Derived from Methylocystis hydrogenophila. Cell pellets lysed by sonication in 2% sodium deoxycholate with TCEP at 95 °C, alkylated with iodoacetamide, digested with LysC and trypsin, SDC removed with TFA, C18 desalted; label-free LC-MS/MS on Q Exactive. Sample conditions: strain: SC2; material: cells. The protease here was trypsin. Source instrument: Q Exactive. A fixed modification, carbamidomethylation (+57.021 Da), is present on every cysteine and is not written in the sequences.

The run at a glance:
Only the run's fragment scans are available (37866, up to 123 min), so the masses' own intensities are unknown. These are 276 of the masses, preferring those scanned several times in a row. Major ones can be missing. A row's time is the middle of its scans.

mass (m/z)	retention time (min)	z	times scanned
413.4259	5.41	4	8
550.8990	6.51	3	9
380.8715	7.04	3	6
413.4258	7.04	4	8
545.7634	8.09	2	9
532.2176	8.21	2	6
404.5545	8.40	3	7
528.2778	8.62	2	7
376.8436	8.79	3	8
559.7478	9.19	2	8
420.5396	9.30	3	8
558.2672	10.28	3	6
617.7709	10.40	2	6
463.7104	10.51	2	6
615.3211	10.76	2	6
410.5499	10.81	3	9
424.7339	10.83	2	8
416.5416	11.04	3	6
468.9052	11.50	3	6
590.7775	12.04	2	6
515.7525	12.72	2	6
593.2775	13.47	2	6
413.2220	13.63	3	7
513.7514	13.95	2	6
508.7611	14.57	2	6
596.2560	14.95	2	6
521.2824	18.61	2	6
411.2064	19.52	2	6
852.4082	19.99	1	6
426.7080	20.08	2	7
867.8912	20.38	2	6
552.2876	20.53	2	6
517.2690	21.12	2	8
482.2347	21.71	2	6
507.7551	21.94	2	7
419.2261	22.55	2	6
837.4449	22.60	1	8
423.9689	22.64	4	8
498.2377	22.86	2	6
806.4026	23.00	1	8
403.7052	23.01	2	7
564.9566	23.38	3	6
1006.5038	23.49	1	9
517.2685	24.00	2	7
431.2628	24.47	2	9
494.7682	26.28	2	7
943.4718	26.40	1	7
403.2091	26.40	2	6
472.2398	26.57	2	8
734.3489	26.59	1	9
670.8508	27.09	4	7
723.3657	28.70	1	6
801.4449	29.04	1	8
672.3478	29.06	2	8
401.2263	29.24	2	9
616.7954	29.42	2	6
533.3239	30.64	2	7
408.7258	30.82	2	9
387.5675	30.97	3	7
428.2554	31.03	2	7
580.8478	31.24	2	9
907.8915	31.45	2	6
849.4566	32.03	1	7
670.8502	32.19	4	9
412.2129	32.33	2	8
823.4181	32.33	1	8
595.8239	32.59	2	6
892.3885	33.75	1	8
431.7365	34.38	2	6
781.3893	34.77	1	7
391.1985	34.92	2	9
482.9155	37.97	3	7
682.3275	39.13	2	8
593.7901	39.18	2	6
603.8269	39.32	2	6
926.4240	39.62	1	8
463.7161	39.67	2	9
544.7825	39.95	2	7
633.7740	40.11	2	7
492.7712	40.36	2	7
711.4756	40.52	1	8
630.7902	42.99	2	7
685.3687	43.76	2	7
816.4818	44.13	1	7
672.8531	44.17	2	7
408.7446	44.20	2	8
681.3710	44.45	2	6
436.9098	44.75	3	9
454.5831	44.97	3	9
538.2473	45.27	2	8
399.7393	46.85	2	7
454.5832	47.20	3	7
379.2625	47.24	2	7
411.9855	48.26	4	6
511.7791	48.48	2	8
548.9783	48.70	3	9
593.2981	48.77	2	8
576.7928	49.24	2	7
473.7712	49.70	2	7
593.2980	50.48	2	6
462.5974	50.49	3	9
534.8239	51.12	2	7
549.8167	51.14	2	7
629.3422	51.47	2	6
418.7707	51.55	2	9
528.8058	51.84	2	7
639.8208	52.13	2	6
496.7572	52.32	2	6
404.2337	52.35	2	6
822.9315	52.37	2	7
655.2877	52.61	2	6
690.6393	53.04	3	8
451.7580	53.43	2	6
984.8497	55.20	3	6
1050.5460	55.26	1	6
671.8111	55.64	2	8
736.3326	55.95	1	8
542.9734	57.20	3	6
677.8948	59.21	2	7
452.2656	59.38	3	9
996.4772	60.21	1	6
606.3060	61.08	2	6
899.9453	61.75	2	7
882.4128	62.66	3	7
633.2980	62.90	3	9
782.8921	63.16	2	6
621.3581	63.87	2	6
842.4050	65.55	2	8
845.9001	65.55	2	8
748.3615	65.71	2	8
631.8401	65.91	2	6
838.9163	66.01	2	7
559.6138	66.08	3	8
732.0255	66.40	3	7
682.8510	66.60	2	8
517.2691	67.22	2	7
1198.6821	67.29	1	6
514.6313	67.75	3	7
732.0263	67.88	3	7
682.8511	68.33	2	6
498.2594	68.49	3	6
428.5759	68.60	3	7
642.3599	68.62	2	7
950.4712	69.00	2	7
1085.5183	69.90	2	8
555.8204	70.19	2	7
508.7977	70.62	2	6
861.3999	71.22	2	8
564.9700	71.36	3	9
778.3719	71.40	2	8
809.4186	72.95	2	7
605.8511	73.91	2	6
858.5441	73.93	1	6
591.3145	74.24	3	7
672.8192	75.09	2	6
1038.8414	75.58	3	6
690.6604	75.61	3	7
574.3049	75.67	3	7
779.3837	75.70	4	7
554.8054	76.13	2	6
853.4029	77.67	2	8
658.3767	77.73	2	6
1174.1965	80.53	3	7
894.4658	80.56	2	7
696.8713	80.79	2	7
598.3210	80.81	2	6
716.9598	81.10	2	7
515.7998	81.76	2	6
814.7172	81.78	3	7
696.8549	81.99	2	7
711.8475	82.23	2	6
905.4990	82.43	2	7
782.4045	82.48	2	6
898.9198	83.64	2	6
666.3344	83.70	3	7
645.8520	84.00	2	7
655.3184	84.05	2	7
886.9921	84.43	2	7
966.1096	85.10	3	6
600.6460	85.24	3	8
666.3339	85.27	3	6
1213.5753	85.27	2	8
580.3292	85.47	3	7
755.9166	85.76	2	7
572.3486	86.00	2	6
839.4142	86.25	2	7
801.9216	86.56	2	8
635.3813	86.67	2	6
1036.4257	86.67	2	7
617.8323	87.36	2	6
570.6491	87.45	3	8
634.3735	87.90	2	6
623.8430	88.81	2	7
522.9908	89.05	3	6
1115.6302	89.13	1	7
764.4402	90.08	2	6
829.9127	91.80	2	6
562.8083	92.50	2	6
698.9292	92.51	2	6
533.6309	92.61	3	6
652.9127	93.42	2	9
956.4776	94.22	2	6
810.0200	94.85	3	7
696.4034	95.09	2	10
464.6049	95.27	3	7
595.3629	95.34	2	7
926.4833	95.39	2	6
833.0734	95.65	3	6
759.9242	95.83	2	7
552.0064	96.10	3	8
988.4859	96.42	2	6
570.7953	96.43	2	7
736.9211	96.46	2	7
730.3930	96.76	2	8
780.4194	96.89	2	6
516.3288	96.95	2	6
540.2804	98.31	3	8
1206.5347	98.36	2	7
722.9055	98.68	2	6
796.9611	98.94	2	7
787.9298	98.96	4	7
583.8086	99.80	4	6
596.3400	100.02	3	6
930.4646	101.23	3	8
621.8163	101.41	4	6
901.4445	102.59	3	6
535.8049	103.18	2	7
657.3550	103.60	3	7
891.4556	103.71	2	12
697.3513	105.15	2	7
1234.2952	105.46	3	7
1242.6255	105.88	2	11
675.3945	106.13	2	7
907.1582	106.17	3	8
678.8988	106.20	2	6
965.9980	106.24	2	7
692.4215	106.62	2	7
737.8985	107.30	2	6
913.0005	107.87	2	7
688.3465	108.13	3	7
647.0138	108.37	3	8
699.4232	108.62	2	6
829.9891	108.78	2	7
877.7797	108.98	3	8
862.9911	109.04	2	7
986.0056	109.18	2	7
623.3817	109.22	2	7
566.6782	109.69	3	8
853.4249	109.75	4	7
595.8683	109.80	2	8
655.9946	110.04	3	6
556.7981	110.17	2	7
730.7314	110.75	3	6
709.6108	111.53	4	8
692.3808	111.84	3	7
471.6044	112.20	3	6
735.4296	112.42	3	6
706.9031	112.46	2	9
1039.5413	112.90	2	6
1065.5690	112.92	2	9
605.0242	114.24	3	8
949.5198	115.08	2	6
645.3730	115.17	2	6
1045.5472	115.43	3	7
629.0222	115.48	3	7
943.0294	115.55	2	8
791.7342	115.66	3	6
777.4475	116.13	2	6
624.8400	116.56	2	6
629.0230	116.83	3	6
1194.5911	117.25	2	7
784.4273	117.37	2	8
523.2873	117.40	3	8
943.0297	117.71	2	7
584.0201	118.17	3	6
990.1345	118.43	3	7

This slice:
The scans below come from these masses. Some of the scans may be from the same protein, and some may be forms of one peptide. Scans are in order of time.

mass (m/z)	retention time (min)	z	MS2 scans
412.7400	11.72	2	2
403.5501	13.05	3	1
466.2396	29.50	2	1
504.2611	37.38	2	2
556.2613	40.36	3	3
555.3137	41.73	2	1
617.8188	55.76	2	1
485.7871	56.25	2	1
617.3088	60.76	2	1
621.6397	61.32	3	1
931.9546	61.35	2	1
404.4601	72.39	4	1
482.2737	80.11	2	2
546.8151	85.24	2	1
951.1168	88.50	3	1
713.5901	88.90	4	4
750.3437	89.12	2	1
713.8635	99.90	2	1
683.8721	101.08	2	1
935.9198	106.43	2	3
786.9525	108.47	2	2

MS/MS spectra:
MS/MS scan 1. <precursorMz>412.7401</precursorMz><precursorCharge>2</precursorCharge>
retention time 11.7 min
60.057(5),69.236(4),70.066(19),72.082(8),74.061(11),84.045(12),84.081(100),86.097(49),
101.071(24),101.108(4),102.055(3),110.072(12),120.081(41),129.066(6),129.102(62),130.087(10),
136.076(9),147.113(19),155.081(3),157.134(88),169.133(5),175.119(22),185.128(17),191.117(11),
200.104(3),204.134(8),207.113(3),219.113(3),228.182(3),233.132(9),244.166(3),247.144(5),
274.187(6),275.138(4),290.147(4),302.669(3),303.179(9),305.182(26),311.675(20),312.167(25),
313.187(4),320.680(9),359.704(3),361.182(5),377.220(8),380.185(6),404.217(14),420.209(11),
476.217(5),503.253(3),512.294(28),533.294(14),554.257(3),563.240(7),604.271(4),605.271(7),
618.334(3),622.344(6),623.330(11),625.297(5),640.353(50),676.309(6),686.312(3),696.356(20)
Potential peptides:
1. AIQTHVR, probability 55%
Annotation:
60.057(5) (?),69.236(4) (?),70.066(19) (?),72.082(8) (imm(V)),74.061(11) (imm(T)),84.045(12) (imm(Q-NH3)),84.081(100) (?),86.097(49) (imm(L/I)),
101.071(24) (imm(Q)),101.108(4) (?),102.055(3) (?),110.072(12) (imm(H)),120.081(41) (?),129.066(6) (?),129.102(62) (?),130.087(10) (?),
136.076(9) (?),147.113(19) (?),155.081(3) (?),157.134(88) (a2+),169.133(5) (?),175.119(22) (y1+),185.128(17) (b2+),191.117(11) (?),
200.104(3) (?),204.134(8) (?),207.113(3) (?),219.113(3) (?),228.182(3) (?),233.132(9) (?),244.166(3) (?),247.144(5) (?),
274.187(6) (y2+),275.138(4) (?),290.147(4) (?),302.669(3) (?),303.179(9) (?),305.182(26) (?),311.675(20) (y5-H2O++),312.167(25) (y5-NH3++),
313.187(4) (b3+),320.680(9) (y5++),359.704(3) (?),361.182(5) (?),377.220(8) (y6++),380.185(6) (?),404.217(14) (?),420.209(11) (?),
476.217(5) (?),503.253(3) (?),512.294(28) (y4+),533.294(14) (?),554.257(3) (?),563.240(7) (?),604.271(4) (?),605.271(7) (?),
618.334(3) (?),622.344(6) (y5-H2O+),623.330(11) (y5-NH3+),625.297(5) (?),640.353(50) (y5+),676.309(6) (?),686.312(3) (?),696.356(20) (?)

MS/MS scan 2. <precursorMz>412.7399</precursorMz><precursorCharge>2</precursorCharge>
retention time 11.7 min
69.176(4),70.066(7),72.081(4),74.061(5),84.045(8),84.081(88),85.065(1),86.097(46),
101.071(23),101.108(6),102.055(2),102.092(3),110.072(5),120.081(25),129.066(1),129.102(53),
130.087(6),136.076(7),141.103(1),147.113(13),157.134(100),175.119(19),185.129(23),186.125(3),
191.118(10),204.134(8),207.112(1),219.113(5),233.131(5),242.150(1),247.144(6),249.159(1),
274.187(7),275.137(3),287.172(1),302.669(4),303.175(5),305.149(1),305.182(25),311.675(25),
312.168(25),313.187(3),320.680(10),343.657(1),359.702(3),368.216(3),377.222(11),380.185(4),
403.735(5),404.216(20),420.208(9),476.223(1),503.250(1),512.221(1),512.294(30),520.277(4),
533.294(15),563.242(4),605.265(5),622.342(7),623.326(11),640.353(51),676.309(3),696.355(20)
Potential peptides:
1. AIQTHVR, probability 65%
Annotation:
69.176(4) (?),70.066(7) (?),72.081(4) (imm(V)),74.061(5) (imm(T)),84.045(8) (imm(Q-NH3)),84.081(88) (?),85.065(1) (?),86.097(46) (imm(L/I)),
101.071(23) (imm(Q)),101.108(6) (?),102.055(2) (?),102.092(3) (?),110.072(5) (imm(H)),120.081(25) (?),129.066(1) (?),129.102(53) (?),
130.087(6) (?),136.076(7) (?),141.103(1) (?),147.113(13) (?),157.134(100) (a2+),175.119(19) (y1+),185.129(23) (b2+),186.125(3) (?),
191.118(10) (?),204.134(8) (?),207.112(1) (?),219.113(5) (?),233.131(5) (?),242.150(1) (internal IQ),247.144(6) (?),249.159(1) (?),
274.187(7) (y2+),275.137(3) (?),287.172(1) (?),302.669(4) (?),303.175(5) (?),305.149(1) (?),305.182(25) (?),311.675(25) (y5-H2O++),
312.168(25) (y5-NH3++),313.187(3) (b3+),320.680(10) (y5++),343.657(1) (?),359.702(3) (?),368.216(3) (y6-H2O++),377.222(11) (y6++),380.185(4) (?),
403.735(5) (precursor-H2O++),404.216(20) (?),420.208(9) (?),476.223(1) (?),503.250(1) (?),512.221(1) (?),512.294(30) (y4+),520.277(4) (?),
533.294(15) (?),563.242(4) (?),605.265(5) (?),622.342(7) (y5-H2O+),623.326(11) (y5-NH3+),640.353(51) (y5+),676.309(3) (?),696.355(20) (?)

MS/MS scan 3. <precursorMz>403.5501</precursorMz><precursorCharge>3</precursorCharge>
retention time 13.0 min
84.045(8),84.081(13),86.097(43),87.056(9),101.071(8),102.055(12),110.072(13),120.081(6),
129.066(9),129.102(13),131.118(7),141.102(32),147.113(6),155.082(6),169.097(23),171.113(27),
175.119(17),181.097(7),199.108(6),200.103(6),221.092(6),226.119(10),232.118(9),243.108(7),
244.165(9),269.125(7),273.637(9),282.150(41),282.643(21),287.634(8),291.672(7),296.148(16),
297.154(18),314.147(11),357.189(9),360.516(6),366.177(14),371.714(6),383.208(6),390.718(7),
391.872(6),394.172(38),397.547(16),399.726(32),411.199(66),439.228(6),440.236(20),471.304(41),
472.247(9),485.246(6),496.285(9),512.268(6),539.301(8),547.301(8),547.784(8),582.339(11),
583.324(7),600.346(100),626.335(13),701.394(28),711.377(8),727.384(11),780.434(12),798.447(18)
Potential peptides: no confident match

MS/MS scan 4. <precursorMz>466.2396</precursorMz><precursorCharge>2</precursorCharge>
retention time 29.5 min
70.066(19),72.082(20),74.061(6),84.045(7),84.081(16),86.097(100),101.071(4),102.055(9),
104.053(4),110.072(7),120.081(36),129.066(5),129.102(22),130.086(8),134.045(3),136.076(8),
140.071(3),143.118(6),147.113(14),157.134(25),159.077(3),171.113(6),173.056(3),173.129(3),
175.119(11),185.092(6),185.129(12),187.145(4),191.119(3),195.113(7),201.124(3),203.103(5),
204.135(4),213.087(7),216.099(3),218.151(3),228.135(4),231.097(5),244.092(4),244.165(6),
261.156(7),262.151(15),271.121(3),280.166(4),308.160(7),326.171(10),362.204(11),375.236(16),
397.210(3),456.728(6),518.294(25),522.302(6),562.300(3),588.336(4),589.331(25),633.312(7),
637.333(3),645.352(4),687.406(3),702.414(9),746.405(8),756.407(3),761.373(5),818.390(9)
Potential peptides:
1. LGGAGWQSR, probability 99%
Annotation:
70.066(19) (?),72.082(20) (?),74.061(6) (?),84.045(7) (imm(Q-NH3)),84.081(16) (?),86.097(100) (imm(L/I)),101.071(4) (imm(Q)),102.055(9) (?),
104.053(4) (?),110.072(7) (?),120.081(36) (?),129.066(5) (?),129.102(22) (?),130.086(8) (?),134.045(3) (?),136.076(8) (?),
140.071(3) (?),143.118(6) (a2+),147.113(14) (?),157.134(25) (?),159.077(3) (?),171.113(6) (b2+),173.056(3) (?),173.129(3) (?),
175.119(11) (y1+),185.092(6) (?),185.129(12) (?),187.145(4) (?),191.119(3) (?),195.113(7) (?),201.124(3) (?),203.103(5) (?),
204.135(4) (?),213.087(7) (?),216.099(3) (?),218.151(3) (?),228.135(4) (b3+),231.097(5) (?),244.092(4) (?),244.165(6) (?),
261.156(7) (?),262.151(15) (y2+),271.121(3) (?),280.166(4) (?),308.160(7) (?),326.171(10) (?),362.204(11) (?),375.236(16) (?),
397.210(3) (?),456.728(6) (?),518.294(25) (?),522.302(6) (?),562.300(3) (?),588.336(4) (?),589.331(25) (?),633.312(7) (y5+),
637.333(3) (?),645.352(4) (?),687.406(3) (?),702.414(9) (?),746.405(8) (?),756.407(3) (?),761.373(5) (y7+),818.390(9) (y8+)
Looks chimeric with: ETLAGVTGGK (2+), giving y1+ 147.113 | y2+ 204.135 | b2+ 231.097 | y3+ 261.156 | y4+ 362.204 | y6+ 518.294 | y7+ 589.331 | y8+ 702.414

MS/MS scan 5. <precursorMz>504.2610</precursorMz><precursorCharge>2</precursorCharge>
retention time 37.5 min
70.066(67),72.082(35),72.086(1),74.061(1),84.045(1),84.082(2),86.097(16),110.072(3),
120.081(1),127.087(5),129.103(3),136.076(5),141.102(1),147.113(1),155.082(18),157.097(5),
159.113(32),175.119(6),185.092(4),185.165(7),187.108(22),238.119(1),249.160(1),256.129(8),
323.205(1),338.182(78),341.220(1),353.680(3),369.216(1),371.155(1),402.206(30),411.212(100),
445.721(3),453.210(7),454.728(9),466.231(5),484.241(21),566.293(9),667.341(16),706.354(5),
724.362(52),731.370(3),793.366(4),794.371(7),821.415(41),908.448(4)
Potential peptides:
1. VSPGTLDYR, probability 99%
Annotation:
70.066(67) (imm(P)),72.082(35) (imm(V)),72.086(1) (?),74.061(1) (imm(T)),84.045(1) (?),84.082(2) (?),86.097(16) (imm(L/I)),110.072(3) (?),
120.081(1) (?),127.087(5) (internal PG-CO),129.103(3) (?),136.076(5) (imm(Y)),141.102(1) (?),147.113(1) (?),155.082(18) (internal PG),157.097(5) (internal SP-CO),
159.113(32) (a2+),175.119(6) (y1+),185.092(4) (internal SP),185.165(7) (?),187.108(22) (b2+),238.119(1) (internal PGT-H2O),249.160(1) (?),256.129(8) (internal PGT),
323.205(1) (?),338.182(78) (y2+),341.220(1) (?),353.680(3) (y6-H2O++),369.216(1) (internal PGTL),371.155(1) (?),402.206(30) (y7-H2O++),411.212(100) (y7++),
445.721(3) (y8-H2O++),453.210(7) (y3+),454.728(9) (y8++),466.231(5) (?),484.241(21) (internal PGTLD),566.293(9) (y4+),667.341(16) (y5+),706.354(5) (y6-H2O+),
724.362(52) (y6+),731.370(3) (?),793.366(4) (?),794.371(7) (?),821.415(41) (y7+),908.448(4) (y8+)

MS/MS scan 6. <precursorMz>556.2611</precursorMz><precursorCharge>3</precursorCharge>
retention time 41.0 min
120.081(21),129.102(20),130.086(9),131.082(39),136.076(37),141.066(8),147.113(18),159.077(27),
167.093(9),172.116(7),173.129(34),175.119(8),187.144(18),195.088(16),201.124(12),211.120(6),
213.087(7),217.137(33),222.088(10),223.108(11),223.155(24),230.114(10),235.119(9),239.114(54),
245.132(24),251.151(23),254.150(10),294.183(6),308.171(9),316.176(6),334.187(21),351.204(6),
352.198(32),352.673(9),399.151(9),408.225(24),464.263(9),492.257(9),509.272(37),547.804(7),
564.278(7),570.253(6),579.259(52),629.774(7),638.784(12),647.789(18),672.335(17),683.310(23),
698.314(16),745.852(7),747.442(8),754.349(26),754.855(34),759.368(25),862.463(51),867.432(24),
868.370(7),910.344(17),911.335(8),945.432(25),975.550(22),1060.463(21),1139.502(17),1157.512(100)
Potential peptides: no reliable match

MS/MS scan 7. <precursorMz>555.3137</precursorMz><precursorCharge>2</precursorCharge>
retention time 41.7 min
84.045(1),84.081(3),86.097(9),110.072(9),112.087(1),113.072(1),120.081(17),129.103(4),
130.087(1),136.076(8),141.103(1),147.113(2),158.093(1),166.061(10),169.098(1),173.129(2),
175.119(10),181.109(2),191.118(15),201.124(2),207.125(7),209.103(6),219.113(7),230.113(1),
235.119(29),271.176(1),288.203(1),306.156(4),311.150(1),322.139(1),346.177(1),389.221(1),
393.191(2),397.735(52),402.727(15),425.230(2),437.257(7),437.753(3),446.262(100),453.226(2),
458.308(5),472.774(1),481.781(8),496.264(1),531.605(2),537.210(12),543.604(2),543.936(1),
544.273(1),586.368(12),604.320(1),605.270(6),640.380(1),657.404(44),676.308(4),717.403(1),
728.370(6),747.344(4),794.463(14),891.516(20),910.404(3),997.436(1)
Potential peptides:
1. FAPHAQGLLR, probability 99%
Annotation:
84.045(1) (imm(Q-NH3)),84.081(3) (?),86.097(9) (imm(L/I)),110.072(9) (imm(H)),112.087(1) (imm(R-NH3)),113.072(1) (?),120.081(17) (imm(F)),129.103(4) (?),
130.087(1) (?),136.076(8) (?),141.103(1) (internal AP-CO),147.113(2) (?),158.093(1) (y1-NH3+),166.061(10) (?),169.098(1) (internal AP),173.129(2) (?),
175.119(10) (y1+),181.109(2) (internal HA-CO),191.118(15) (a2+),201.124(2) (?),207.125(7) (internal PH-CO),209.103(6) (internal HA),219.113(7) (b2+),230.113(1) (?),
235.119(29) (internal PH),271.176(1) (y2-NH3+),288.203(1) (y2+),306.156(4) (internal APH),311.150(1) (?),322.139(1) (?),346.177(1) (?),389.221(1) (y7-NH3++),
393.191(2) (?),397.735(52) (y7++),402.727(15) (?),425.230(2) (a4+),437.257(7) (?),437.753(3) (y8-NH3++),446.262(100) (y8++),453.226(2) (b4+),
458.308(5) (y4+),472.774(1) (?),481.781(8) (y9++),496.264(1) (?),531.605(2) (?),537.210(12) (?),543.604(2) (?),543.936(1) (?),
544.273(1) (?),586.368(12) (y5+),604.320(1) (internal PHAQGL),605.270(6) (?),640.380(1) (y6-NH3+),657.404(44) (y6+),676.308(4) (?),717.403(1) (?),
728.370(6) (?),747.344(4) (?),794.463(14) (y7+),891.516(20) (y8+),910.404(3) (?),997.436(1) (?)

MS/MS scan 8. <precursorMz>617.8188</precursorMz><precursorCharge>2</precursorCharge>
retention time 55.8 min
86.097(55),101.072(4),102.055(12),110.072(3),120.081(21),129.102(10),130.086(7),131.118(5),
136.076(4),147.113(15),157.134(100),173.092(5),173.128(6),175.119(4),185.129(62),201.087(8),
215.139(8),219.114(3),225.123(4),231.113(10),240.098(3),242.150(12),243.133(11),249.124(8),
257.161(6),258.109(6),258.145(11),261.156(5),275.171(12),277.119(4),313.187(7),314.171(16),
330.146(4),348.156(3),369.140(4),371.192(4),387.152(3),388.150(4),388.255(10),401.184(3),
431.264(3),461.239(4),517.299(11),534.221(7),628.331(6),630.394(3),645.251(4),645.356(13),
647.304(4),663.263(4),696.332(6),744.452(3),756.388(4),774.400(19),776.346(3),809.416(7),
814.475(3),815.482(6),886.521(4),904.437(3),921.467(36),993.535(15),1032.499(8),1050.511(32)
Potential peptides:
1. ALEFEQEIQK, probability 99%
Annotation:
86.097(55) (imm(L/I)),101.072(4) (imm(Q)),102.055(12) (imm(E)),110.072(3) (?),120.081(21) (imm(F)),129.102(10) (y1-H2O+),130.086(7) (y1-NH3+),131.118(5) (?),
136.076(4) (?),147.113(15) (y1+),157.134(100) (a2+),173.092(5) (?),173.128(6) (?),175.119(4) (?),185.129(62) (b2+),201.087(8) (?),
215.139(8) (internal LE-CO),219.114(3) (?),225.123(4) (internal LE-H2O),231.113(10) (?),240.098(3) (internal EQ-H2O),242.150(12) (internal IQ),243.133(11) (internal LE),249.124(8) (internal EF-CO),
257.161(6) (y2-H2O+),258.109(6) (internal EQ),258.145(11) (y2-NH3+),261.156(5) (?),275.171(12) (y2+),277.119(4) (internal EF),313.187(7) (?),314.171(16) (b3+),
330.146(4) (?),348.156(3) (?),369.140(4) (internal EQE-H2O),371.192(4) (internal QEI),387.152(3) (internal EQE),388.150(4) (?),388.255(10) (y3+),401.184(3) (?),
431.264(3) (?),461.239(4) (b4+),517.299(11) (y4+),534.221(7) (internal EFEQ),628.331(6) (y5-NH3+),630.394(3) (?),645.251(4) (?),645.356(13) (y5+),
647.304(4) (?),663.263(4) (?),696.332(6) (?),744.452(3) (?),756.388(4) (y6-H2O+),774.400(19) (y6+),776.346(3) (?),809.416(7) (?),
814.475(3) (?),815.482(6) (?),886.521(4) (?),904.437(3) (y7-NH3+),921.467(36) (y7+),993.535(15) (?),1032.499(8) (y8-H2O+),1050.511(32) (y8+)

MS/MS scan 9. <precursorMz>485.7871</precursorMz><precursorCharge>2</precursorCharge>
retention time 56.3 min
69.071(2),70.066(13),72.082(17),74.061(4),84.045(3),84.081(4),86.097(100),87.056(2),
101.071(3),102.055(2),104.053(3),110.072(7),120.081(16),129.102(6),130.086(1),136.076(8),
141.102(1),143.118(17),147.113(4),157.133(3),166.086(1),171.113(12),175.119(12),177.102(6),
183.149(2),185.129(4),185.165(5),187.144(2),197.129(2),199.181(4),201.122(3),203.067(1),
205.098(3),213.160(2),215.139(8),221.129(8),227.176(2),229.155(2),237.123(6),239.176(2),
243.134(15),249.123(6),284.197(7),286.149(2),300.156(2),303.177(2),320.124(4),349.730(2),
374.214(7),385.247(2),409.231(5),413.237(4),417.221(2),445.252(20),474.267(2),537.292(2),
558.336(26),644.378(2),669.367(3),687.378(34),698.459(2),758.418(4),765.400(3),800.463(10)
Potential peptides:
1. GLIEIAAQR, probability 99%
Annotation:
69.071(2) (?),70.066(13) (?),72.082(17) (?),74.061(4) (?),84.045(3) (imm(E-H2O)),84.081(4) (?),86.097(100) (imm(L/I)),87.056(2) (?),
101.071(3) (imm(Q)),102.055(2) (imm(E)),104.053(3) (?),110.072(7) (?),120.081(16) (?),129.102(6) (?),130.086(1) (?),136.076(8) (?),
141.102(1) (?),143.118(17) (a2+),147.113(4) (?),157.133(3) (internal IA-CO),166.086(1) (?),171.113(12) (b2+),175.119(12) (y1+),177.102(6) (?),
183.149(2) (?),185.129(4) (internal IA),185.165(5) (?),187.144(2) (?),197.129(2) (?),199.181(4) (internal LI-CO),201.122(3) (?),203.067(1) (?),
205.098(3) (?),213.160(2) (?),215.139(8) (internal IE-CO),221.129(8) (?),227.176(2) (internal LI),229.155(2) (?),237.123(6) (?),239.176(2) (?),
243.134(15) (internal IE),249.123(6) (?),284.197(7) (b3+),286.149(2) (y2-NH3+),300.156(2) (?),303.177(2) (y2+),320.124(4) (?),349.730(2) (?),
374.214(7) (y3+),385.247(2) (a4+),409.231(5) (?),413.237(4) (b4+),417.221(2) (?),445.252(20) (y4+),474.267(2) (?),537.292(2) (?),
558.336(26) (y5+),644.378(2) (?),669.367(3) (y6-H2O+),687.378(34) (y6+),698.459(2) (?),758.418(4) (?),765.400(3) (?),800.463(10) (y7+)

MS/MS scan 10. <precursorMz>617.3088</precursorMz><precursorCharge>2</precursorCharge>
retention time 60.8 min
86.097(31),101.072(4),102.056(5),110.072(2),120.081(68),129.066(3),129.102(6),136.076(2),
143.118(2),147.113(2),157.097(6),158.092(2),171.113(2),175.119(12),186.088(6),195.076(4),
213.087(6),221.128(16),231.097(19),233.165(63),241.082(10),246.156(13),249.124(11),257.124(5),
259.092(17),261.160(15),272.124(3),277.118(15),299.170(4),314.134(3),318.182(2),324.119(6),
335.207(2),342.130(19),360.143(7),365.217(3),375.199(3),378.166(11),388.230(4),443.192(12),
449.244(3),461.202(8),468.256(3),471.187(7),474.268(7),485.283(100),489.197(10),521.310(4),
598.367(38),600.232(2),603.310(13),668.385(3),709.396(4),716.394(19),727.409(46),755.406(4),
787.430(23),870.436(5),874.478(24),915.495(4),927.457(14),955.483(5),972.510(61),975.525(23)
Potential peptides:
1. EETFELPAAAR, probability 99%
Annotation:
86.097(31) (imm(L/I)),101.072(4) (?),102.056(5) (a1+),110.072(2) (?),120.081(68) (imm(F)),129.066(3) (?),129.102(6) (?),136.076(2) (?),
143.118(2) (?),147.113(2) (?),157.097(6) (?),158.092(2) (y1-NH3+),171.113(2) (?),175.119(12) (y1+),186.088(6) (?),195.076(4) (?),
213.087(6) (?),221.128(16) (internal TF-CO),231.097(19) (a2+),233.165(63) (?),241.082(10) (b2-H2O+),246.156(13) (y2+),249.124(11) (internal TF),257.124(5) (?),
259.092(17) (b2+),261.160(15) (?),272.124(3) (?),277.118(15) (internal FE),299.170(4) (?),314.134(3) (?),318.182(2) (?),324.119(6) (?),
335.207(2) (?),342.130(19) (b3-H2O+),360.143(7) (b3+),365.217(3) (?),375.199(3) (?),378.166(11) (internal ETF),388.230(4) (y4+),443.192(12) (?),
449.244(3) (?),461.202(8) (?),468.256(3) (y5-NH3+),471.187(7) (?),474.268(7) (?),485.283(100) (y5+),489.197(10) (b4-H2O+),521.310(4) (?),
598.367(38) (y6+),600.232(2) (?),603.310(13) (?),668.385(3) (?),709.396(4) (y7-H2O+),716.394(19) (?),727.409(46) (y7+),755.406(4) (?),
787.430(23) (?),870.436(5) (?),874.478(24) (y8+),915.495(4) (?),927.457(14) (?),955.483(5) (?),972.510(61) (?),975.525(23) (y9+)

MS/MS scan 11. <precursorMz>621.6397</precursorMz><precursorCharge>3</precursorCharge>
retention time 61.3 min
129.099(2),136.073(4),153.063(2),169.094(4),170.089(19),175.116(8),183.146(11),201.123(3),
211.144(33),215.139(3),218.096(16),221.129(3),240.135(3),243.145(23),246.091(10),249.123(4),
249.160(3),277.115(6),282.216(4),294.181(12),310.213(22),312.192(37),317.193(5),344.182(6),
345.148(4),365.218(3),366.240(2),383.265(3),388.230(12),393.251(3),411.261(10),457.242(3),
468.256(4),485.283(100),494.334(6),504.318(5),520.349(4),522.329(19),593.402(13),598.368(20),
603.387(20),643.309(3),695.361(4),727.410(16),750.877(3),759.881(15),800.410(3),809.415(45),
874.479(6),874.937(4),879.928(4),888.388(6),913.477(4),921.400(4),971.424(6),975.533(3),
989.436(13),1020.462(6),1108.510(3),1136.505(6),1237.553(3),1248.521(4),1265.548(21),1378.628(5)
Against scan 10, this peptide measures about 629.29 Da heavier. Shared peaks include scan 10's y4+, y5+, y6+, y7+, y8+ and y9+. Moved by the same mass: scan 10's b2+ to 888.388 (b7+ here), b3+ to 989.436 (b8+ here).
Potential peptides:
1. NMVEREETFELPAAAR, probability 99%
Annotation:
129.099(2) (?),136.073(4) (?),153.063(2) (?),169.094(4) (?),170.089(19) (?),175.116(8) (?),183.146(11) (?),201.123(3) (?),
211.144(33) (internal LP),215.139(3) (?),218.096(16) (a2+),221.129(3) (internal TF-CO),240.135(3) (internal PAA),243.145(23) (y5++),246.091(10) (b2+),249.123(4) (internal TF),
249.160(3) (?),277.115(6) (?),282.216(4) (?),294.181(12) (?),310.213(22) (?),312.192(37) (?),317.193(5) (y3+),344.182(6) (?),
345.148(4) (?),365.218(3) (?),366.240(2) (?),383.265(3) (?),388.230(12) (y4+),393.251(3) (?),411.261(10) (?),457.242(3) (?),
468.256(4) (y5-NH3+),485.283(100) (y5+),494.334(6) (?),504.318(5) (?),520.349(4) (?),522.329(19) (?),593.402(13) (?),598.368(20) (y6+),
603.387(20) (?),643.309(3) (?),695.361(4) (y12++),727.410(16) (y7+),750.877(3) (y13-H2O++),759.881(15) (y13++),800.410(3) (y14-H2O++),809.415(45) (y14++),
874.479(6) (y8+),874.937(4) (y15++),879.928(4) (?),888.388(6) (b7+),913.477(4) (?),921.400(4) (?),971.424(6) (b8-H2O+),975.533(3) (y9+),
989.436(13) (b8+),1020.462(6) (?),1108.510(3) (a9+),1136.505(6) (b9+),1237.553(3) (a10+),1248.521(4) (b10-NH3+),1265.548(21) (b10+),1378.628(5) (b11+)

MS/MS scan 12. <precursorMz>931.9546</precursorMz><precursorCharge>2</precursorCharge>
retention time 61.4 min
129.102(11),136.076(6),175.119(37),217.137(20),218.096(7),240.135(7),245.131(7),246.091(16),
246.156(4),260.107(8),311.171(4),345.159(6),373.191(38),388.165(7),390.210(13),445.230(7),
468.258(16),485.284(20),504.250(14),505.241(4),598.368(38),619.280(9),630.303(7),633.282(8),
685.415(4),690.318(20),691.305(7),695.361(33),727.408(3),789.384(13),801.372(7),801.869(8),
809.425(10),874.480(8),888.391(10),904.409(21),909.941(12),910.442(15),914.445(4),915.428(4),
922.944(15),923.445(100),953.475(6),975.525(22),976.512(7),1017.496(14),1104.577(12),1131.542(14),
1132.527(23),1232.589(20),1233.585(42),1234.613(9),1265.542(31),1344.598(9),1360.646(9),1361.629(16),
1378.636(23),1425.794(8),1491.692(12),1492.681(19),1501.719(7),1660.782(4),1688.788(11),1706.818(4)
The same neutral mass as scan 11, in a different charge state and at about the same time. The peaks in common include scan 11's b11+, y5+, y6+, y7+, y8+, y9+, y12++ and y14++.
Potential peptides:
1. NMVEREETFELPAAAR, probability 99%
Annotation:
129.102(11) (?),136.076(6) (?),175.119(37) (y1+),217.137(20) (?),218.096(7) (a2+),240.135(7) (internal PAA),245.131(7) (?),246.091(16) (b2+),
246.156(4) (y2+),260.107(8) (?),311.171(4) (internal PAAA),345.159(6) (b3+),373.191(38) (?),388.165(7) (?),390.210(13) (?),445.230(7) (?),
468.258(16) (y5-NH3+),485.284(20) (y5+),504.250(14) (?),505.241(4) (?),598.368(38) (y6+),619.280(9) (?),630.303(7) (b5+),633.282(8) (b10++),
685.415(4) (?),690.318(20) (?),691.305(7) (?),695.361(33) (y12++),727.408(3) (y7+),789.384(13) (?),801.372(7) (?),801.869(8) (?),
809.425(10) (y14++),874.480(8) (y8+),888.391(10) (b7+),904.409(21) (?),909.941(12) (?),910.442(15) (?),914.445(4) (?),915.428(4) (?),
922.944(15) (precursor-H2O++),923.445(100) (precursor-NH3++),953.475(6) (?),975.525(22) (y9+),976.512(7) (?),1017.496(14) (?),1104.577(12) (y10+),1131.542(14) (?),
1132.527(23) (?),1232.589(20) (?),1233.585(42) (?),1234.613(9) (?),1265.542(31) (b10+),1344.598(9) (?),1360.646(9) (?),1361.629(16) (?),
1378.636(23) (b11+),1425.794(8) (?),1491.692(12) (?),1492.681(19) (?),1501.719(7) (y13-NH3+),1660.782(4) (?),1688.788(11) (b15+),1706.818(4) (?)
Looks chimeric with: MIQMQTNLDVADNSGAR (2+), giving b2+ 245.131 | b3+ 373.191 | y4+ 390.210 | y5+ 504.250 | y6+ 619.280 | y7+ 690.318 | y8+ 789.384 | y9+ 904.409 | y10+ 1017.496 | y11+ 1131.542 | y12+ 1232.589 | y13+ 1360.646 | y14+ 1491.692

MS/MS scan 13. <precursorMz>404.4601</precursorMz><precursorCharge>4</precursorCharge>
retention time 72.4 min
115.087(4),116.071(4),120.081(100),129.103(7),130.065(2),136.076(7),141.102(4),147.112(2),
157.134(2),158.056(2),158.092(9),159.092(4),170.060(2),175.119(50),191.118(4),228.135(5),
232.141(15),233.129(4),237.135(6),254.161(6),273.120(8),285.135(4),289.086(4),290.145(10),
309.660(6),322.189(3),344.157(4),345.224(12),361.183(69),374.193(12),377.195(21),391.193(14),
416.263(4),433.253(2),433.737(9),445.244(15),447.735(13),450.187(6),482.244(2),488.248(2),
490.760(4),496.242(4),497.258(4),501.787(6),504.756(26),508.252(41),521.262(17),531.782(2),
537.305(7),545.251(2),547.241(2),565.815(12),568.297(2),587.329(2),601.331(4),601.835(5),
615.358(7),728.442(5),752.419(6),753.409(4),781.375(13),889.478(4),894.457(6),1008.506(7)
Potential peptides:
1. VHHFPYLNVFADR, probability 99%
Annotation:
115.087(4) (?),116.071(4) (?),120.081(100) (imm(F)),129.103(7) (?),130.065(2) (?),136.076(7) (imm(Y)),141.102(4) (?),147.112(2) (?),
157.134(2) (?),158.056(2) (?),158.092(9) (y1-NH3+),159.092(4) (?),170.060(2) (?),175.119(50) (y1+),191.118(4) (?),228.135(5) (internal LN),
232.141(15) (?),233.129(4) (?),237.135(6) (b2+),254.161(6) (?),273.120(8) (y2-NH3+),285.135(4) (internal HF),289.086(4) (?),290.145(10) (y2+),
309.660(6) (b5++),322.189(3) (?),344.157(4) (y3-NH3+),345.224(12) (?),361.183(69) (y3+),374.193(12) (b3+),377.195(21) (?),391.193(14) (b6++),
416.263(4) (?),433.253(2) (?),433.737(9) (?),445.244(15) (?),447.735(13) (b7++),450.187(6) (?),482.244(2) (?),488.248(2) (internal PYLN),
490.760(4) (?),496.242(4) (b8-NH3++),497.258(4) (?),501.787(6) (?),504.756(26) (b8++),508.252(41) (y4+),521.262(17) (b4+),531.782(2) (?),
537.305(7) (?),545.251(2) (internal HFPY),547.241(2) (?),565.815(12) (?),568.297(2) (?),587.329(2) (?),601.331(4) (?),601.835(5) (?),
615.358(7) (?),728.442(5) (?),752.419(6) (?),753.409(4) (?),781.375(13) (b6+),889.478(4) (?),894.457(6) (b7+),1008.506(7) (b8+)

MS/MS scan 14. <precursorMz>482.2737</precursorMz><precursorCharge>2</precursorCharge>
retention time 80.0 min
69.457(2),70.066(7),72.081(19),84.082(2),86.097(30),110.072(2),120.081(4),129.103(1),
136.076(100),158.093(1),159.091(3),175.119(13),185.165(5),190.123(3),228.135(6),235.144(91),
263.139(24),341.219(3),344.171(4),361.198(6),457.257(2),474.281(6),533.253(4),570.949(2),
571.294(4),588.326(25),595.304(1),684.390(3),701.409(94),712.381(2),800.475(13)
Potential peptides:
1. YVLNLWR, probability 99%
Annotation:
69.457(2) (?),70.066(7) (?),72.081(19) (imm(V)),84.082(2) (?),86.097(30) (imm(L/I)),110.072(2) (?),120.081(4) (?),129.103(1) (?),
136.076(100) (imm(Y)),158.093(1) (y1-NH3+),159.091(3) (imm(W)),175.119(13) (y1+),185.165(5) (?),190.123(3) (?),228.135(6) (internal LN),235.144(91) (a2+),
263.139(24) (b2+),341.219(3) (internal LNL),344.171(4) (y2-NH3+),361.198(6) (y2+),457.257(2) (y3-NH3+),474.281(6) (y3+),533.253(4) (?),570.949(2) (?),
571.294(4) (y4-NH3+),588.326(25) (y4+),595.304(1) (?),684.390(3) (?),701.409(94) (y5+),712.381(2) (?),800.475(13) (y6+)

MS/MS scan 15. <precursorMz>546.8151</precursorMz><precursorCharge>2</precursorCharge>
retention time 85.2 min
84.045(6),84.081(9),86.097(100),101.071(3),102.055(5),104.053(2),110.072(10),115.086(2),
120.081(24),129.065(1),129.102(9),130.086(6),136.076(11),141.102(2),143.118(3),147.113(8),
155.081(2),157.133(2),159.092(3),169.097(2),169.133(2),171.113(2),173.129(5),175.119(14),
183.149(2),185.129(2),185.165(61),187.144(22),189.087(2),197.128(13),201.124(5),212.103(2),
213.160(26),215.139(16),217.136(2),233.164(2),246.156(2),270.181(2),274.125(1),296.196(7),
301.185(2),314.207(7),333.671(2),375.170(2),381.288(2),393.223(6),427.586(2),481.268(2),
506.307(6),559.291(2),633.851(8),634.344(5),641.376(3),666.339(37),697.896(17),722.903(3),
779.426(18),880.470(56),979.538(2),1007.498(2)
Potential peptides:
1. LVTICIFAR, probability 99%
Annotation:
84.045(6) (?),84.081(9) (?),86.097(100) (imm(L/I)),101.071(3) (?),102.055(5) (?),104.053(2) (?),110.072(10) (?),115.086(2) (?),
120.081(24) (imm(F)),129.065(1) (?),129.102(9) (?),130.086(6) (?),136.076(11) (?),141.102(2) (?),143.118(3) (?),147.113(8) (?),
155.081(2) (?),157.133(2) (?),159.092(3) (?),169.097(2) (?),169.133(2) (?),171.113(2) (?),173.129(5) (internal VT-CO),175.119(14) (y1+),
183.149(2) (?),185.129(2) (?),185.165(61) (a2+),187.144(22) (internal TI-CO),189.087(2) (?),197.128(13) (internal TI-H2O),201.124(5) (internal VT),212.103(2) (?),
213.160(26) (b2+),215.139(16) (internal TI),217.136(2) (?),233.164(2) (?),246.156(2) (y2+),270.181(2) (?),274.125(1) (?),296.196(7) (b3-H2O+),
301.185(2) (?),314.207(7) (b3+),333.671(2) (y5++),375.170(2) (internal TIC),381.288(2) (?),393.223(6) (y3+),427.586(2) (?),481.268(2) (y8-H2O++),
506.307(6) (y4+),559.291(2) (?),633.851(8) (?),634.344(5) (?),641.376(3) (?),666.339(37) (y5+),697.896(17) (?),722.903(3) (?),
779.426(18) (y6+),880.470(56) (y7+),979.538(2) (y8+),1007.498(2) (?)

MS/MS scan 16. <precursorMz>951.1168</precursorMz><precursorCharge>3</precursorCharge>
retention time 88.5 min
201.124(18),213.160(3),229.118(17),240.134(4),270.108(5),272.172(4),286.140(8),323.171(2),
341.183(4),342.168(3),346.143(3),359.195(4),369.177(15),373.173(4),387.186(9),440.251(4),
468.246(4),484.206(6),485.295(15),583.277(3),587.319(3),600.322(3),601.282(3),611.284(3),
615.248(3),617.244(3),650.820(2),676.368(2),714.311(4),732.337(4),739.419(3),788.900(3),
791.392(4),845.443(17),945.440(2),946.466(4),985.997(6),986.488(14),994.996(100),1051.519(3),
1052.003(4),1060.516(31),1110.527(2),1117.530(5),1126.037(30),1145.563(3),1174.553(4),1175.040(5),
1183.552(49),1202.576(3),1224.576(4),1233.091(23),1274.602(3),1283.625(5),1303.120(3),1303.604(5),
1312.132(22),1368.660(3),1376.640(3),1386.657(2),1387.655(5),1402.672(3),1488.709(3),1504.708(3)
Potential peptides:
1. VEGTVDMMPSDILYHTYLGEDGRPR, probability 99%
Annotation:
201.124(18) (a2+),213.160(3) (?),229.118(17) (b2+),240.134(4) (?),270.108(5) (?),272.172(4) (y2+),286.140(8) (b3+),323.171(2) (?),
341.183(4) (?),342.168(3) (?),346.143(3) (internal VDM),359.195(4) (a4+),369.177(15) (b4-H2O+),373.173(4) (internal GTVD),387.186(9) (b4+),440.251(4) (?),
468.246(4) (b5-H2O+),484.206(6) (?),485.295(15) (y4+),583.277(3) (b6-H2O+),587.319(3) (?),600.322(3) (y5+),601.282(3) (b6+),611.284(3) (?),
615.248(3) (?),617.244(3) (?),650.820(2) (y11++),676.368(2) (?),714.311(4) (b7-H2O+),732.337(4) (?),739.419(3) (?),788.900(3) (y13++),
791.392(4) (?),845.443(17) (y14++),945.440(2) (precursor-NH3+++),946.466(4) (y16++),985.997(6) (y17-H2O++),986.488(14) (y17-NH3++),994.996(100) (y17++),1051.519(3) (y18-H2O++),
1052.003(4) (y18-NH3++),1060.516(31) (y18++),1110.527(2) (?),1117.530(5) (?),1126.037(30) (y19++),1145.563(3) (y10-H2O+),1174.553(4) (y20-H2O++),1175.040(5) (b21-H2O++),
1183.552(49) (y20++),1202.576(3) (?),1224.576(4) (y21-NH3++),1233.091(23) (y21++),1274.602(3) (y22-H2O++),1283.625(5) (y22++),1303.120(3) (y23-H2O++),1303.604(5) (y23-NH3++),
1312.132(22) (y23++),1368.660(3) (?),1376.640(3) (y24++),1386.657(2) (?),1387.655(5) (?),1402.672(3) (?),1488.709(3) (?),1504.708(3) (?)

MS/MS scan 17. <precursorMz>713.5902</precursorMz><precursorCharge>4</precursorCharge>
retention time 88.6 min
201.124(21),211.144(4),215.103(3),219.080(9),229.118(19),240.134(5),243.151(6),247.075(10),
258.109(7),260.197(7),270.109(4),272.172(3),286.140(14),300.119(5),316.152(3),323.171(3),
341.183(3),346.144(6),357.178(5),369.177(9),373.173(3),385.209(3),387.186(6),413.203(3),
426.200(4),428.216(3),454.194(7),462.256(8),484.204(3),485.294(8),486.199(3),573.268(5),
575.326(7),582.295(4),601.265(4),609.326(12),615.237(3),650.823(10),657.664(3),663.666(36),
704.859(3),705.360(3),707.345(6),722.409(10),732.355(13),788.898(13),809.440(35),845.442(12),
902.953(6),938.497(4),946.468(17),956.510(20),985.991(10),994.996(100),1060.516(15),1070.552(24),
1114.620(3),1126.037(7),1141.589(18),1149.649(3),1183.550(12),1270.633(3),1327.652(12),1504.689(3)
The same neutral mass as scan 16, in a different charge state and at about the same time. Shared peaks include that scan's y11++, y13++, y14++, y16++, y17++, y18++, y19++ and y20++.
Potential peptides:
1. VEGTVDMMPSDILYHTYLGEDGRPR, probability 99%
Annotation:
201.124(21) (a2+),211.144(4) (?),215.103(3) (internal VD),219.080(9) (internal DM-CO),229.118(19) (b2+),240.134(5) (?),243.151(6) (y4++),247.075(10) (internal DM),
258.109(7) (?),260.197(7) (?),270.109(4) (?),272.172(3) (y2+),286.140(14) (b3+),300.119(5) (internal PSD),316.152(3) (internal TVD),323.171(3) (?),
341.183(3) (?),346.144(6) (internal VDM),357.178(5) (?),369.177(9) (b4-H2O+),373.173(3) (internal GTVD),385.209(3) (?),387.186(6) (b4+),413.203(3) (internal PSDI),
426.200(4) (?),428.216(3) (?),454.194(7) (?),462.256(8) (?),484.204(3) (?),485.294(8) (y4+),486.199(3) (?),573.268(5) (?),
575.326(7) (?),582.295(4) (y10++),601.265(4) (?),609.326(12) (?),615.237(3) (?),650.823(10) (y11++),657.664(3) (?),663.666(36) (y17+++),
704.859(3) (?),705.360(3) (?),707.345(6) (y18+++),722.409(10) (?),732.355(13) (y12++),788.898(13) (y13++),809.440(35) (?),845.442(12) (y14++),
902.953(6) (y15++),938.497(4) (?),946.468(17) (y16++),956.510(20) (?),985.991(10) (y17-H2O++),994.996(100) (y17++),1060.516(15) (y18++),1070.552(24) (?),
1114.620(3) (?),1126.037(7) (y19++),1141.589(18) (?),1149.649(3) (?),1183.550(12) (y20++),1270.633(3) (?),1327.652(12) (?),1504.689(3) (?)
Looks chimeric with: VGEANFSLFSDIK (2+), giving y2+ 260.197 | b4+ 357.178 | y4+ 462.256 | y5+ 609.326 | y6+ 722.409 | y7+ 809.440 | y8+ 956.510 | y9+ 1070.552 | y10+ 1141.589 | y11+ 1270.633 | y12+ 1327.652

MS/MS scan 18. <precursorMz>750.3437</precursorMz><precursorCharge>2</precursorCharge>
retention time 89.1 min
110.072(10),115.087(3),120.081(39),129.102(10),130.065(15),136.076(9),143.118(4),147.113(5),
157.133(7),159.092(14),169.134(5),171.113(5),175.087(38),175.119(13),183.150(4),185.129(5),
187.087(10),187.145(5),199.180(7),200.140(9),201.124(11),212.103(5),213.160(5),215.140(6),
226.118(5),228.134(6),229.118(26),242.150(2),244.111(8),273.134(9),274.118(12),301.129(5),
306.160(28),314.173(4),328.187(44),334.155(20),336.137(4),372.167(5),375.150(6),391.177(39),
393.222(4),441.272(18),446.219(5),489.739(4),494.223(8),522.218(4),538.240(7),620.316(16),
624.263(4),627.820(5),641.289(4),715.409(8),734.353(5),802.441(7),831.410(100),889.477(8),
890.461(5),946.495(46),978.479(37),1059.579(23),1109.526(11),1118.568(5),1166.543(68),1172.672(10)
Potential peptides:
1. FWGMFPNPAYNR, probability 99%
Annotation:
110.072(10) (?),115.087(3) (?),120.081(39) (imm(F)),129.102(10) (?),130.065(15) (?),136.076(9) (imm(Y)),143.118(4) (?),147.113(5) (?),
157.133(7) (?),159.092(14) (imm(W)),169.134(5) (?),171.113(5) (?),175.087(38) (?),175.119(13) (y1+),183.150(4) (?),185.129(5) (?),
187.087(10) (?),187.145(5) (?),199.180(7) (?),200.140(9) (?),201.124(11) (?),212.103(5) (internal PN),213.160(5) (?),215.140(6) (?),
226.118(5) (?),228.134(6) (?),229.118(26) (?),242.150(2) (?),244.111(8) (?),273.134(9) (?),274.118(12) (?),301.129(5) (?),
306.160(28) (a2+),314.173(4) (?),328.187(44) (?),334.155(20) (b2+),336.137(4) (internal GMF),372.167(5) (?),375.150(6) (internal WGM),391.177(39) (b3+),
393.222(4) (?),441.272(18) (?),446.219(5) (?),489.739(4) (y8++),494.223(8) (a4+),522.218(4) (b4+),538.240(7) (?),620.316(16) (y5+),
624.263(4) (?),627.820(5) (?),641.289(4) (?),715.409(8) (?),734.353(5) (y6+),802.441(7) (?),831.410(100) (y7+),889.477(8) (?),
890.461(5) (?),946.495(46) (?),978.479(37) (y8+),1059.579(23) (?),1109.526(11) (y9+),1118.568(5) (?),1166.543(68) (y10+),1172.672(10) (?)

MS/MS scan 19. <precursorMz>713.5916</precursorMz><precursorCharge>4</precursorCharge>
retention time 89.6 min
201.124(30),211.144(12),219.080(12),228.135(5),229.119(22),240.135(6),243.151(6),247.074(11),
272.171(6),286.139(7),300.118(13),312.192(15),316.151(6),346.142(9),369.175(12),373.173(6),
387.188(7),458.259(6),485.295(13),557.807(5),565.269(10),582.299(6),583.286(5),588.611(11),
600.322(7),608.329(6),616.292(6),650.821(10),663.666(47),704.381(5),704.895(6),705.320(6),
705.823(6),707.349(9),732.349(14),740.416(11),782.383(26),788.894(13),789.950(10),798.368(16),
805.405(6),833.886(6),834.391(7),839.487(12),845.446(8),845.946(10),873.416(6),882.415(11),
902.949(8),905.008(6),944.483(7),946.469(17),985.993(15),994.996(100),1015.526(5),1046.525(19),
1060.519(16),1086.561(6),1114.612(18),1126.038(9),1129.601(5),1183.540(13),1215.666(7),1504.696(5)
The same precursor as scan 17. The peaks in common include scan 17's y15++, y16++, y17++, y17+++, y18++, y18+++, y19++ and y20++.
Potential peptides:
1. VEGTVDMMPSDILYHTYLGEDGRPR, probability 99%
Annotation:
201.124(30) (a2+),211.144(12) (?),219.080(12) (internal DM-CO),228.135(5) (?),229.119(22) (b2+),240.135(6) (?),243.151(6) (y4++),247.074(11) (internal DM),
272.171(6) (y2+),286.139(7) (b3+),300.118(13) (internal PSD),312.192(15) (?),316.151(6) (internal TVD),346.142(9) (internal VDM),369.175(12) (b4-H2O+),373.173(6) (internal GTVD),
387.188(7) (b4+),458.259(6) (?),485.295(13) (y4+),557.807(5) (?),565.269(10) (?),582.299(6) (y10++),583.286(5) (?),588.611(11) (?),
600.322(7) (y5+),608.329(6) (?),616.292(6) (?),650.821(10) (y11++),663.666(47) (y17+++),704.381(5) (?),704.895(6) (?),705.320(6) (?),
705.823(6) (?),707.349(9) (y18+++),732.349(14) (y12++),740.416(11) (?),782.383(26) (?),788.894(13) (y13++),789.950(10) (?),798.368(16) (?),
805.405(6) (?),833.886(6) (?),834.391(7) (?),839.487(12) (?),845.446(8) (y14++),845.946(10) (y14++ M+1),873.416(6) (?),882.415(11) (?),
902.949(8) (y15++),905.008(6) (?),944.483(7) (?),946.469(17) (y16++),985.993(15) (y17-H2O++),994.996(100) (y17++),1015.526(5) (?),1046.525(19) (?),
1060.519(16) (y18++),1086.561(6) (?),1114.612(18) (?),1126.038(9) (y19++),1129.601(5) (?),1183.540(13) (y20++),1215.666(7) (?),1504.696(5) (?)

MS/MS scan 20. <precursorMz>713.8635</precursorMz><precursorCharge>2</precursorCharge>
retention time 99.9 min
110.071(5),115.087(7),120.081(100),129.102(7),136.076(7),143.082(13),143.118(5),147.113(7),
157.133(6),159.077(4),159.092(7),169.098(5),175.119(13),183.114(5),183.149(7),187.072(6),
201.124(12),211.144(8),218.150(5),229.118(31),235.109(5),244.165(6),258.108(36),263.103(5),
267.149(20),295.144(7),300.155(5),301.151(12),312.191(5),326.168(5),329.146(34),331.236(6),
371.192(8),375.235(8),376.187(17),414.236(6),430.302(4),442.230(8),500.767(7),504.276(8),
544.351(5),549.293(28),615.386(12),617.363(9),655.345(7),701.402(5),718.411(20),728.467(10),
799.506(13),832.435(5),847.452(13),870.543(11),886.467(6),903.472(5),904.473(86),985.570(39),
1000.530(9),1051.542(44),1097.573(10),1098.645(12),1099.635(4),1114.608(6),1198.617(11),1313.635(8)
Potential peptides:
1. LDFFGETLESIR, probability 99%
Annotation:
110.071(5) (?),115.087(7) (?),120.081(100) (imm(F)),129.102(7) (?),136.076(7) (?),143.082(13) (?),143.118(5) (?),147.113(7) (?),
157.133(6) (?),159.077(4) (internal GE-CO),159.092(7) (?),169.098(5) (?),175.119(13) (y1+),183.114(5) (?),183.149(7) (?),187.072(6) (internal GE),
201.124(12) (a2+),211.144(8) (?),218.150(5) (?),229.118(31) (b2+),235.109(5) (internal DF-CO),244.165(6) (?),258.108(36) (?),263.103(5) (internal DF),
267.149(20) (internal FF-CO),295.144(7) (internal FF),300.155(5) (?),301.151(12) (?),312.191(5) (?),326.168(5) (?),329.146(34) (?),331.236(6) (?),
371.192(8) (?),375.235(8) (y3+),376.187(17) (b3+),414.236(6) (?),430.302(4) (?),442.230(8) (?),500.767(7) (?),504.276(8) (y4+),
544.351(5) (?),549.293(28) (?),615.386(12) (?),617.363(9) (y5+),655.345(7) (?),701.402(5) (?),718.411(20) (y6+),728.467(10) (?),
799.506(13) (?),832.435(5) (?),847.452(13) (y7+),870.543(11) (?),886.467(6) (y8-H2O+),903.472(5) (?),904.473(86) (y8+),985.570(39) (?),
1000.530(9) (?),1051.542(44) (y9+),1097.573(10) (?),1098.645(12) (?),1099.635(4) (?),1114.608(6) (?),1198.617(11) (y10+),1313.635(8) (y11+)
Looks chimeric with: AADAIDAAIANVLAK (2+), giving b2+ 143.082 | y1+ 147.113 | y2+ 218.150 | b3+ 258.108 | b4+ 329.146 | y3+ 331.236 | y4+ 430.302 | b5+ 442.230 | y6+ 615.386 | y7+ 728.467 | y8+ 799.506 | y9+ 870.543 | y10+ 985.570 | y11+ 1098.645

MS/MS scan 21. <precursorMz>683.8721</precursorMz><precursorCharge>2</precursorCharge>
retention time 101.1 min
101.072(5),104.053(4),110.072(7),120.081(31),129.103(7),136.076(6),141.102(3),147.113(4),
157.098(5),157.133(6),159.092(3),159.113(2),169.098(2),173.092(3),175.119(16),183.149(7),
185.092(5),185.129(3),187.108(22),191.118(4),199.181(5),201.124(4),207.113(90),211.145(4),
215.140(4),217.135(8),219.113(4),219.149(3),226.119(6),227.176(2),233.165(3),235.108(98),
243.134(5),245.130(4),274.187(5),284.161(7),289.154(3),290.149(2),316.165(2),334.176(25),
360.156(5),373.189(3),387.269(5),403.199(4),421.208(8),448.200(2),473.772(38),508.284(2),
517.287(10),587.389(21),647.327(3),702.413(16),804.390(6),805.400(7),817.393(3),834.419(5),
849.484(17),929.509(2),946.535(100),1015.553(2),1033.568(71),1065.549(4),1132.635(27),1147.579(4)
Potential peptides:
1. SFVSPFDSLIVR, probability 99%
Annotation:
101.072(5) (?),104.053(4) (?),110.072(7) (?),120.081(31) (imm(F)),129.103(7) (?),136.076(6) (?),141.102(3) (?),147.113(4) (?),
157.098(5) (internal SP-CO),157.133(6) (?),159.092(3) (?),159.113(2) (internal VS-CO),169.098(2) (internal VS-H2O),173.092(3) (?),175.119(16) (y1+),183.149(7) (?),
185.092(5) (internal SP),185.129(3) (?),187.108(22) (internal VS),191.118(4) (?),199.181(5) (internal LI-CO),201.124(4) (internal SL),207.113(90) (a2+),211.145(4) (?),
215.140(4) (?),217.135(8) (internal PF-CO),219.113(4) (?),219.149(3) (?),226.119(6) (?),227.176(2) (internal LI),233.165(3) (?),235.108(98) (b2+),
243.134(5) (?),245.130(4) (internal PF),274.187(5) (y2+),284.161(7) (internal VSP),289.154(3) (?),290.149(2) (?),316.165(2) (b3-H2O+),334.176(25) (b3+),
360.156(5) (internal PFD),373.189(3) (?),387.269(5) (y3+),403.199(4) (b4-H2O+),421.208(8) (b4+),448.200(2) (?),473.772(38) (y8++),508.284(2) (y9-H2O++),
517.287(10) (y9++),587.389(21) (y5+),647.327(3) (?),702.413(16) (y6+),804.390(6) (?),805.400(7) (?),817.393(3) (?),834.419(5) (?),
849.484(17) (y7+),929.509(2) (y8-NH3+),946.535(100) (y8+),1015.553(2) (y9-H2O+),1033.568(71) (y9+),1065.549(4) (?),1132.635(27) (y10+),1147.579(4) (?)

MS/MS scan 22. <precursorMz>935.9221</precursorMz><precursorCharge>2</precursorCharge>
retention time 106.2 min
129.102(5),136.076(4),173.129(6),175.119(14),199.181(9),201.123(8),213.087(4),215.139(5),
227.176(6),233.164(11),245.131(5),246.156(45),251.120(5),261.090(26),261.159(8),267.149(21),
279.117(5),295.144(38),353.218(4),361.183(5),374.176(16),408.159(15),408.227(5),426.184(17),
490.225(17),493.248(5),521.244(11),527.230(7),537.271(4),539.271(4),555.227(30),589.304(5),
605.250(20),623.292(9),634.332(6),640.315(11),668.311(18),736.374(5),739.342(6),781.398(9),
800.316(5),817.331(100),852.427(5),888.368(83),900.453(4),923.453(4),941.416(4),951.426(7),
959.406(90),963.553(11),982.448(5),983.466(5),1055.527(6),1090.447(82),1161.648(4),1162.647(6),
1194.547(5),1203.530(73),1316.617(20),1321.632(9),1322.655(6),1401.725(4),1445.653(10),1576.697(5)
Potential peptides:
1. FFMEILMAAPDN(+0.98)EDAR, probability 99%
Annotation:
129.102(5) (?),136.076(4) (?),173.129(6) (?),175.119(14) (y1+),199.181(9) (internal IL-CO),201.123(8) (?),213.087(4) (internal PD),215.139(5) (?),
227.176(6) (internal IL),233.164(11) (?),245.131(5) (internal LM),246.156(45) (y2+),251.120(5) (internal FM-CO),261.090(26) (internal ME),261.159(8) (?),267.149(21) (a2+),
279.117(5) (internal FM),295.144(38) (b2+),353.218(4) (?),361.183(5) (y3+),374.176(16) (internal MEI),408.159(15) (internal FME),408.227(5) (?),426.184(17) (b3+),
490.225(17) (y4+),493.248(5) (?),521.244(11) (internal FMEI),527.230(7) (a4+),537.271(4) (?),539.271(4) (?),555.227(30) (b4+),589.304(5) (?),
605.250(20) (y5+),623.292(9) (?),634.332(6) (?),640.315(11) (a5+),668.311(18) (b5+),736.374(5) (?),739.342(6) (?),781.398(9) (b6+),
800.316(5) (?),817.331(100) (y7+),852.427(5) (?),888.368(83) (y8+),900.453(4) (?),923.453(4) (?),941.416(4) (?),951.426(7) (?),
959.406(90) (y9+),963.553(11) (?),982.448(5) (?),983.466(5) (b8+),1055.527(6) (?),1090.447(82) (y10+),1161.648(4) (?),1162.647(6) (?),
1194.547(5) (?),1203.530(73) (y11+),1316.617(20) (y12+),1321.632(9) (?),1322.655(6) (?),1401.725(4) (?),1445.653(10) (y13+),1576.697(5) (y14+)

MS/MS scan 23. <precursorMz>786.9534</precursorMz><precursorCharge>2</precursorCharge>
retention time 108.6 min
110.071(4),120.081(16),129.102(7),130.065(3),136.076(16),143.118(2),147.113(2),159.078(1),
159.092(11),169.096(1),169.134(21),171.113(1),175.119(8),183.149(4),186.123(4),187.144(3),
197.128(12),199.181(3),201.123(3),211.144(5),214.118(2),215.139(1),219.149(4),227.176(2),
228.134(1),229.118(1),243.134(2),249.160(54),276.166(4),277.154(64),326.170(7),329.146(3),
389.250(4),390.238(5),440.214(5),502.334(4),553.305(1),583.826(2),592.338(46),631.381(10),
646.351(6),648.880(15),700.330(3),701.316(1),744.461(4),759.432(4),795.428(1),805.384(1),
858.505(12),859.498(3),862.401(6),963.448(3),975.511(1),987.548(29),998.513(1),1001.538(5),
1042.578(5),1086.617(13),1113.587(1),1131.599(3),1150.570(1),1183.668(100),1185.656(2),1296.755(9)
Potential peptides:
1. LYLPVENIELLTR, probability 99%
Annotation:
110.071(4) (?),120.081(16) (?),129.102(7) (?),130.065(3) (?),136.076(16) (imm(Y)),143.118(2) (?),147.113(2) (?),159.078(1) (?),
159.092(11) (?),169.096(1) (?),169.134(21) (internal PV-CO),171.113(1) (?),175.119(8) (y1+),183.149(4) (internal LP-CO),186.123(4) (?),187.144(3) (internal LT-CO),
197.128(12) (internal PV),199.181(3) (internal LL-CO),201.123(3) (internal VE-CO),211.144(5) (internal LP),214.118(2) (?),215.139(1) (internal LT),219.149(4) (?),227.176(2) (internal LL),
228.134(1) (internal NI),229.118(1) (internal VE),243.134(2) (internal IE),249.160(54) (a2+),276.166(4) (y2+),277.154(64) (b2+),326.170(7) (internal PVE),329.146(3) (?),
389.250(4) (y3+),390.238(5) (b3+),440.214(5) (internal PVEN),502.334(4) (y4+),553.305(1) (?),583.826(2) (y10-NH3++),592.338(46) (y10++),631.381(10) (y5+),
646.351(6) (?),648.880(15) (y11++),700.330(3) (?),701.316(1) (?),744.461(4) (y6+),759.432(4) (?),795.428(1) (?),805.384(1) (?),
858.505(12) (y7+),859.498(3) (?),862.401(6) (?),963.448(3) (?),975.511(1) (?),987.548(29) (y8+),998.513(1) (?),1001.538(5) (?),
1042.578(5) (?),1086.617(13) (y9+),1113.587(1) (?),1131.599(3) (?),1150.570(1) (?),1183.668(100) (y10+),1185.656(2) (?),1296.755(9) (y11+)

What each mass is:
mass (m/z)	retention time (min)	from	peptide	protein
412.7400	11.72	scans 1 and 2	AIQTHVR (uncertain)	MoxR family ATPase (A0ABX6EGT6), if the peptide is right
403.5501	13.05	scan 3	unassigned	-
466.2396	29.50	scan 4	LGGAGWQSR	mfd
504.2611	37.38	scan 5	VSPGTLDYR	MoxR family ATPase (A0ABX6EGT6)
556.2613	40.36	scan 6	unassigned	-
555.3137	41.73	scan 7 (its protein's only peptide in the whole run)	FAPHAQGLLR	DoxX family membrane protein (A0ABX6ECB0) (rests on one peptide)
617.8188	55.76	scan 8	ALEFEQEIQK	MoxR family ATPase (A0ABX6EGT6)
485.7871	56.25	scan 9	GLIEIAAQR	mfd
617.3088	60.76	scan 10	EETFELPAAAR	MoxR family ATPase (A0ABX6EGT6)
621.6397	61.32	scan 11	NMVEREETFELPAAAR	MoxR family ATPase (A0ABX6EGT6)
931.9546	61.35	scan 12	NMVEREETFELPAAAR	MoxR family ATPase (A0ABX6EGT6)
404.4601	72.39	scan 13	VHHFPYLNVFADR	a variant or close relative of MoxR family ATPase (A0ABX6EGT6)
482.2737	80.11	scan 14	YVLNLWR	MoxR family ATPase (A0ABX6EGT6)
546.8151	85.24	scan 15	LVTICIFAR	MoxR family ATPase (A0ABX6EGT6)
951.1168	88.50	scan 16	VEGTVDMMPSDILYHTYLGEDGRPR	MoxR family ATPase (A0ABX6EGT6)
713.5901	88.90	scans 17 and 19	VEGTVDMMPSDILYHTYLGEDGRPR	MoxR family ATPase (A0ABX6EGT6)
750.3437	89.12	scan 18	FWGMFPNPAYNR	Glycosyl-4,4'-diaponeurosporenoate acyltransferase (A0A3G8M7E4)
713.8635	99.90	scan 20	LDFFGETLESIR	mfd
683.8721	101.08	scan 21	SFVSPFDSLIVR	mfd
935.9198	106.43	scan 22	FFMEILMAAPDN(+0.98)EDAR	MoxR family ATPase (A0ABX6EGT6)
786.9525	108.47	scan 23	LYLPVENIELLTR	mfd

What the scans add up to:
- Scans 4, 9, 20, 21 and 23: 5 peptides of Transcription-repair-coupling factor (mfd, A0A3G8M5L6, Methylocystis rosea). These scans cover residues 206-217, 549-561, 574-582, 596-604 and 817-828 of its 1179 residues.
- Scans 5, 8, 10, 11, 12, 13, 14, 15, 16, 17, 19 and 22: 9 peptides of MoxR family ATPase (F7D13_08095, A0ABX6EGT6, Methylocystis rosea) or of its close relatives. Scans 1 and 2 may belong here too.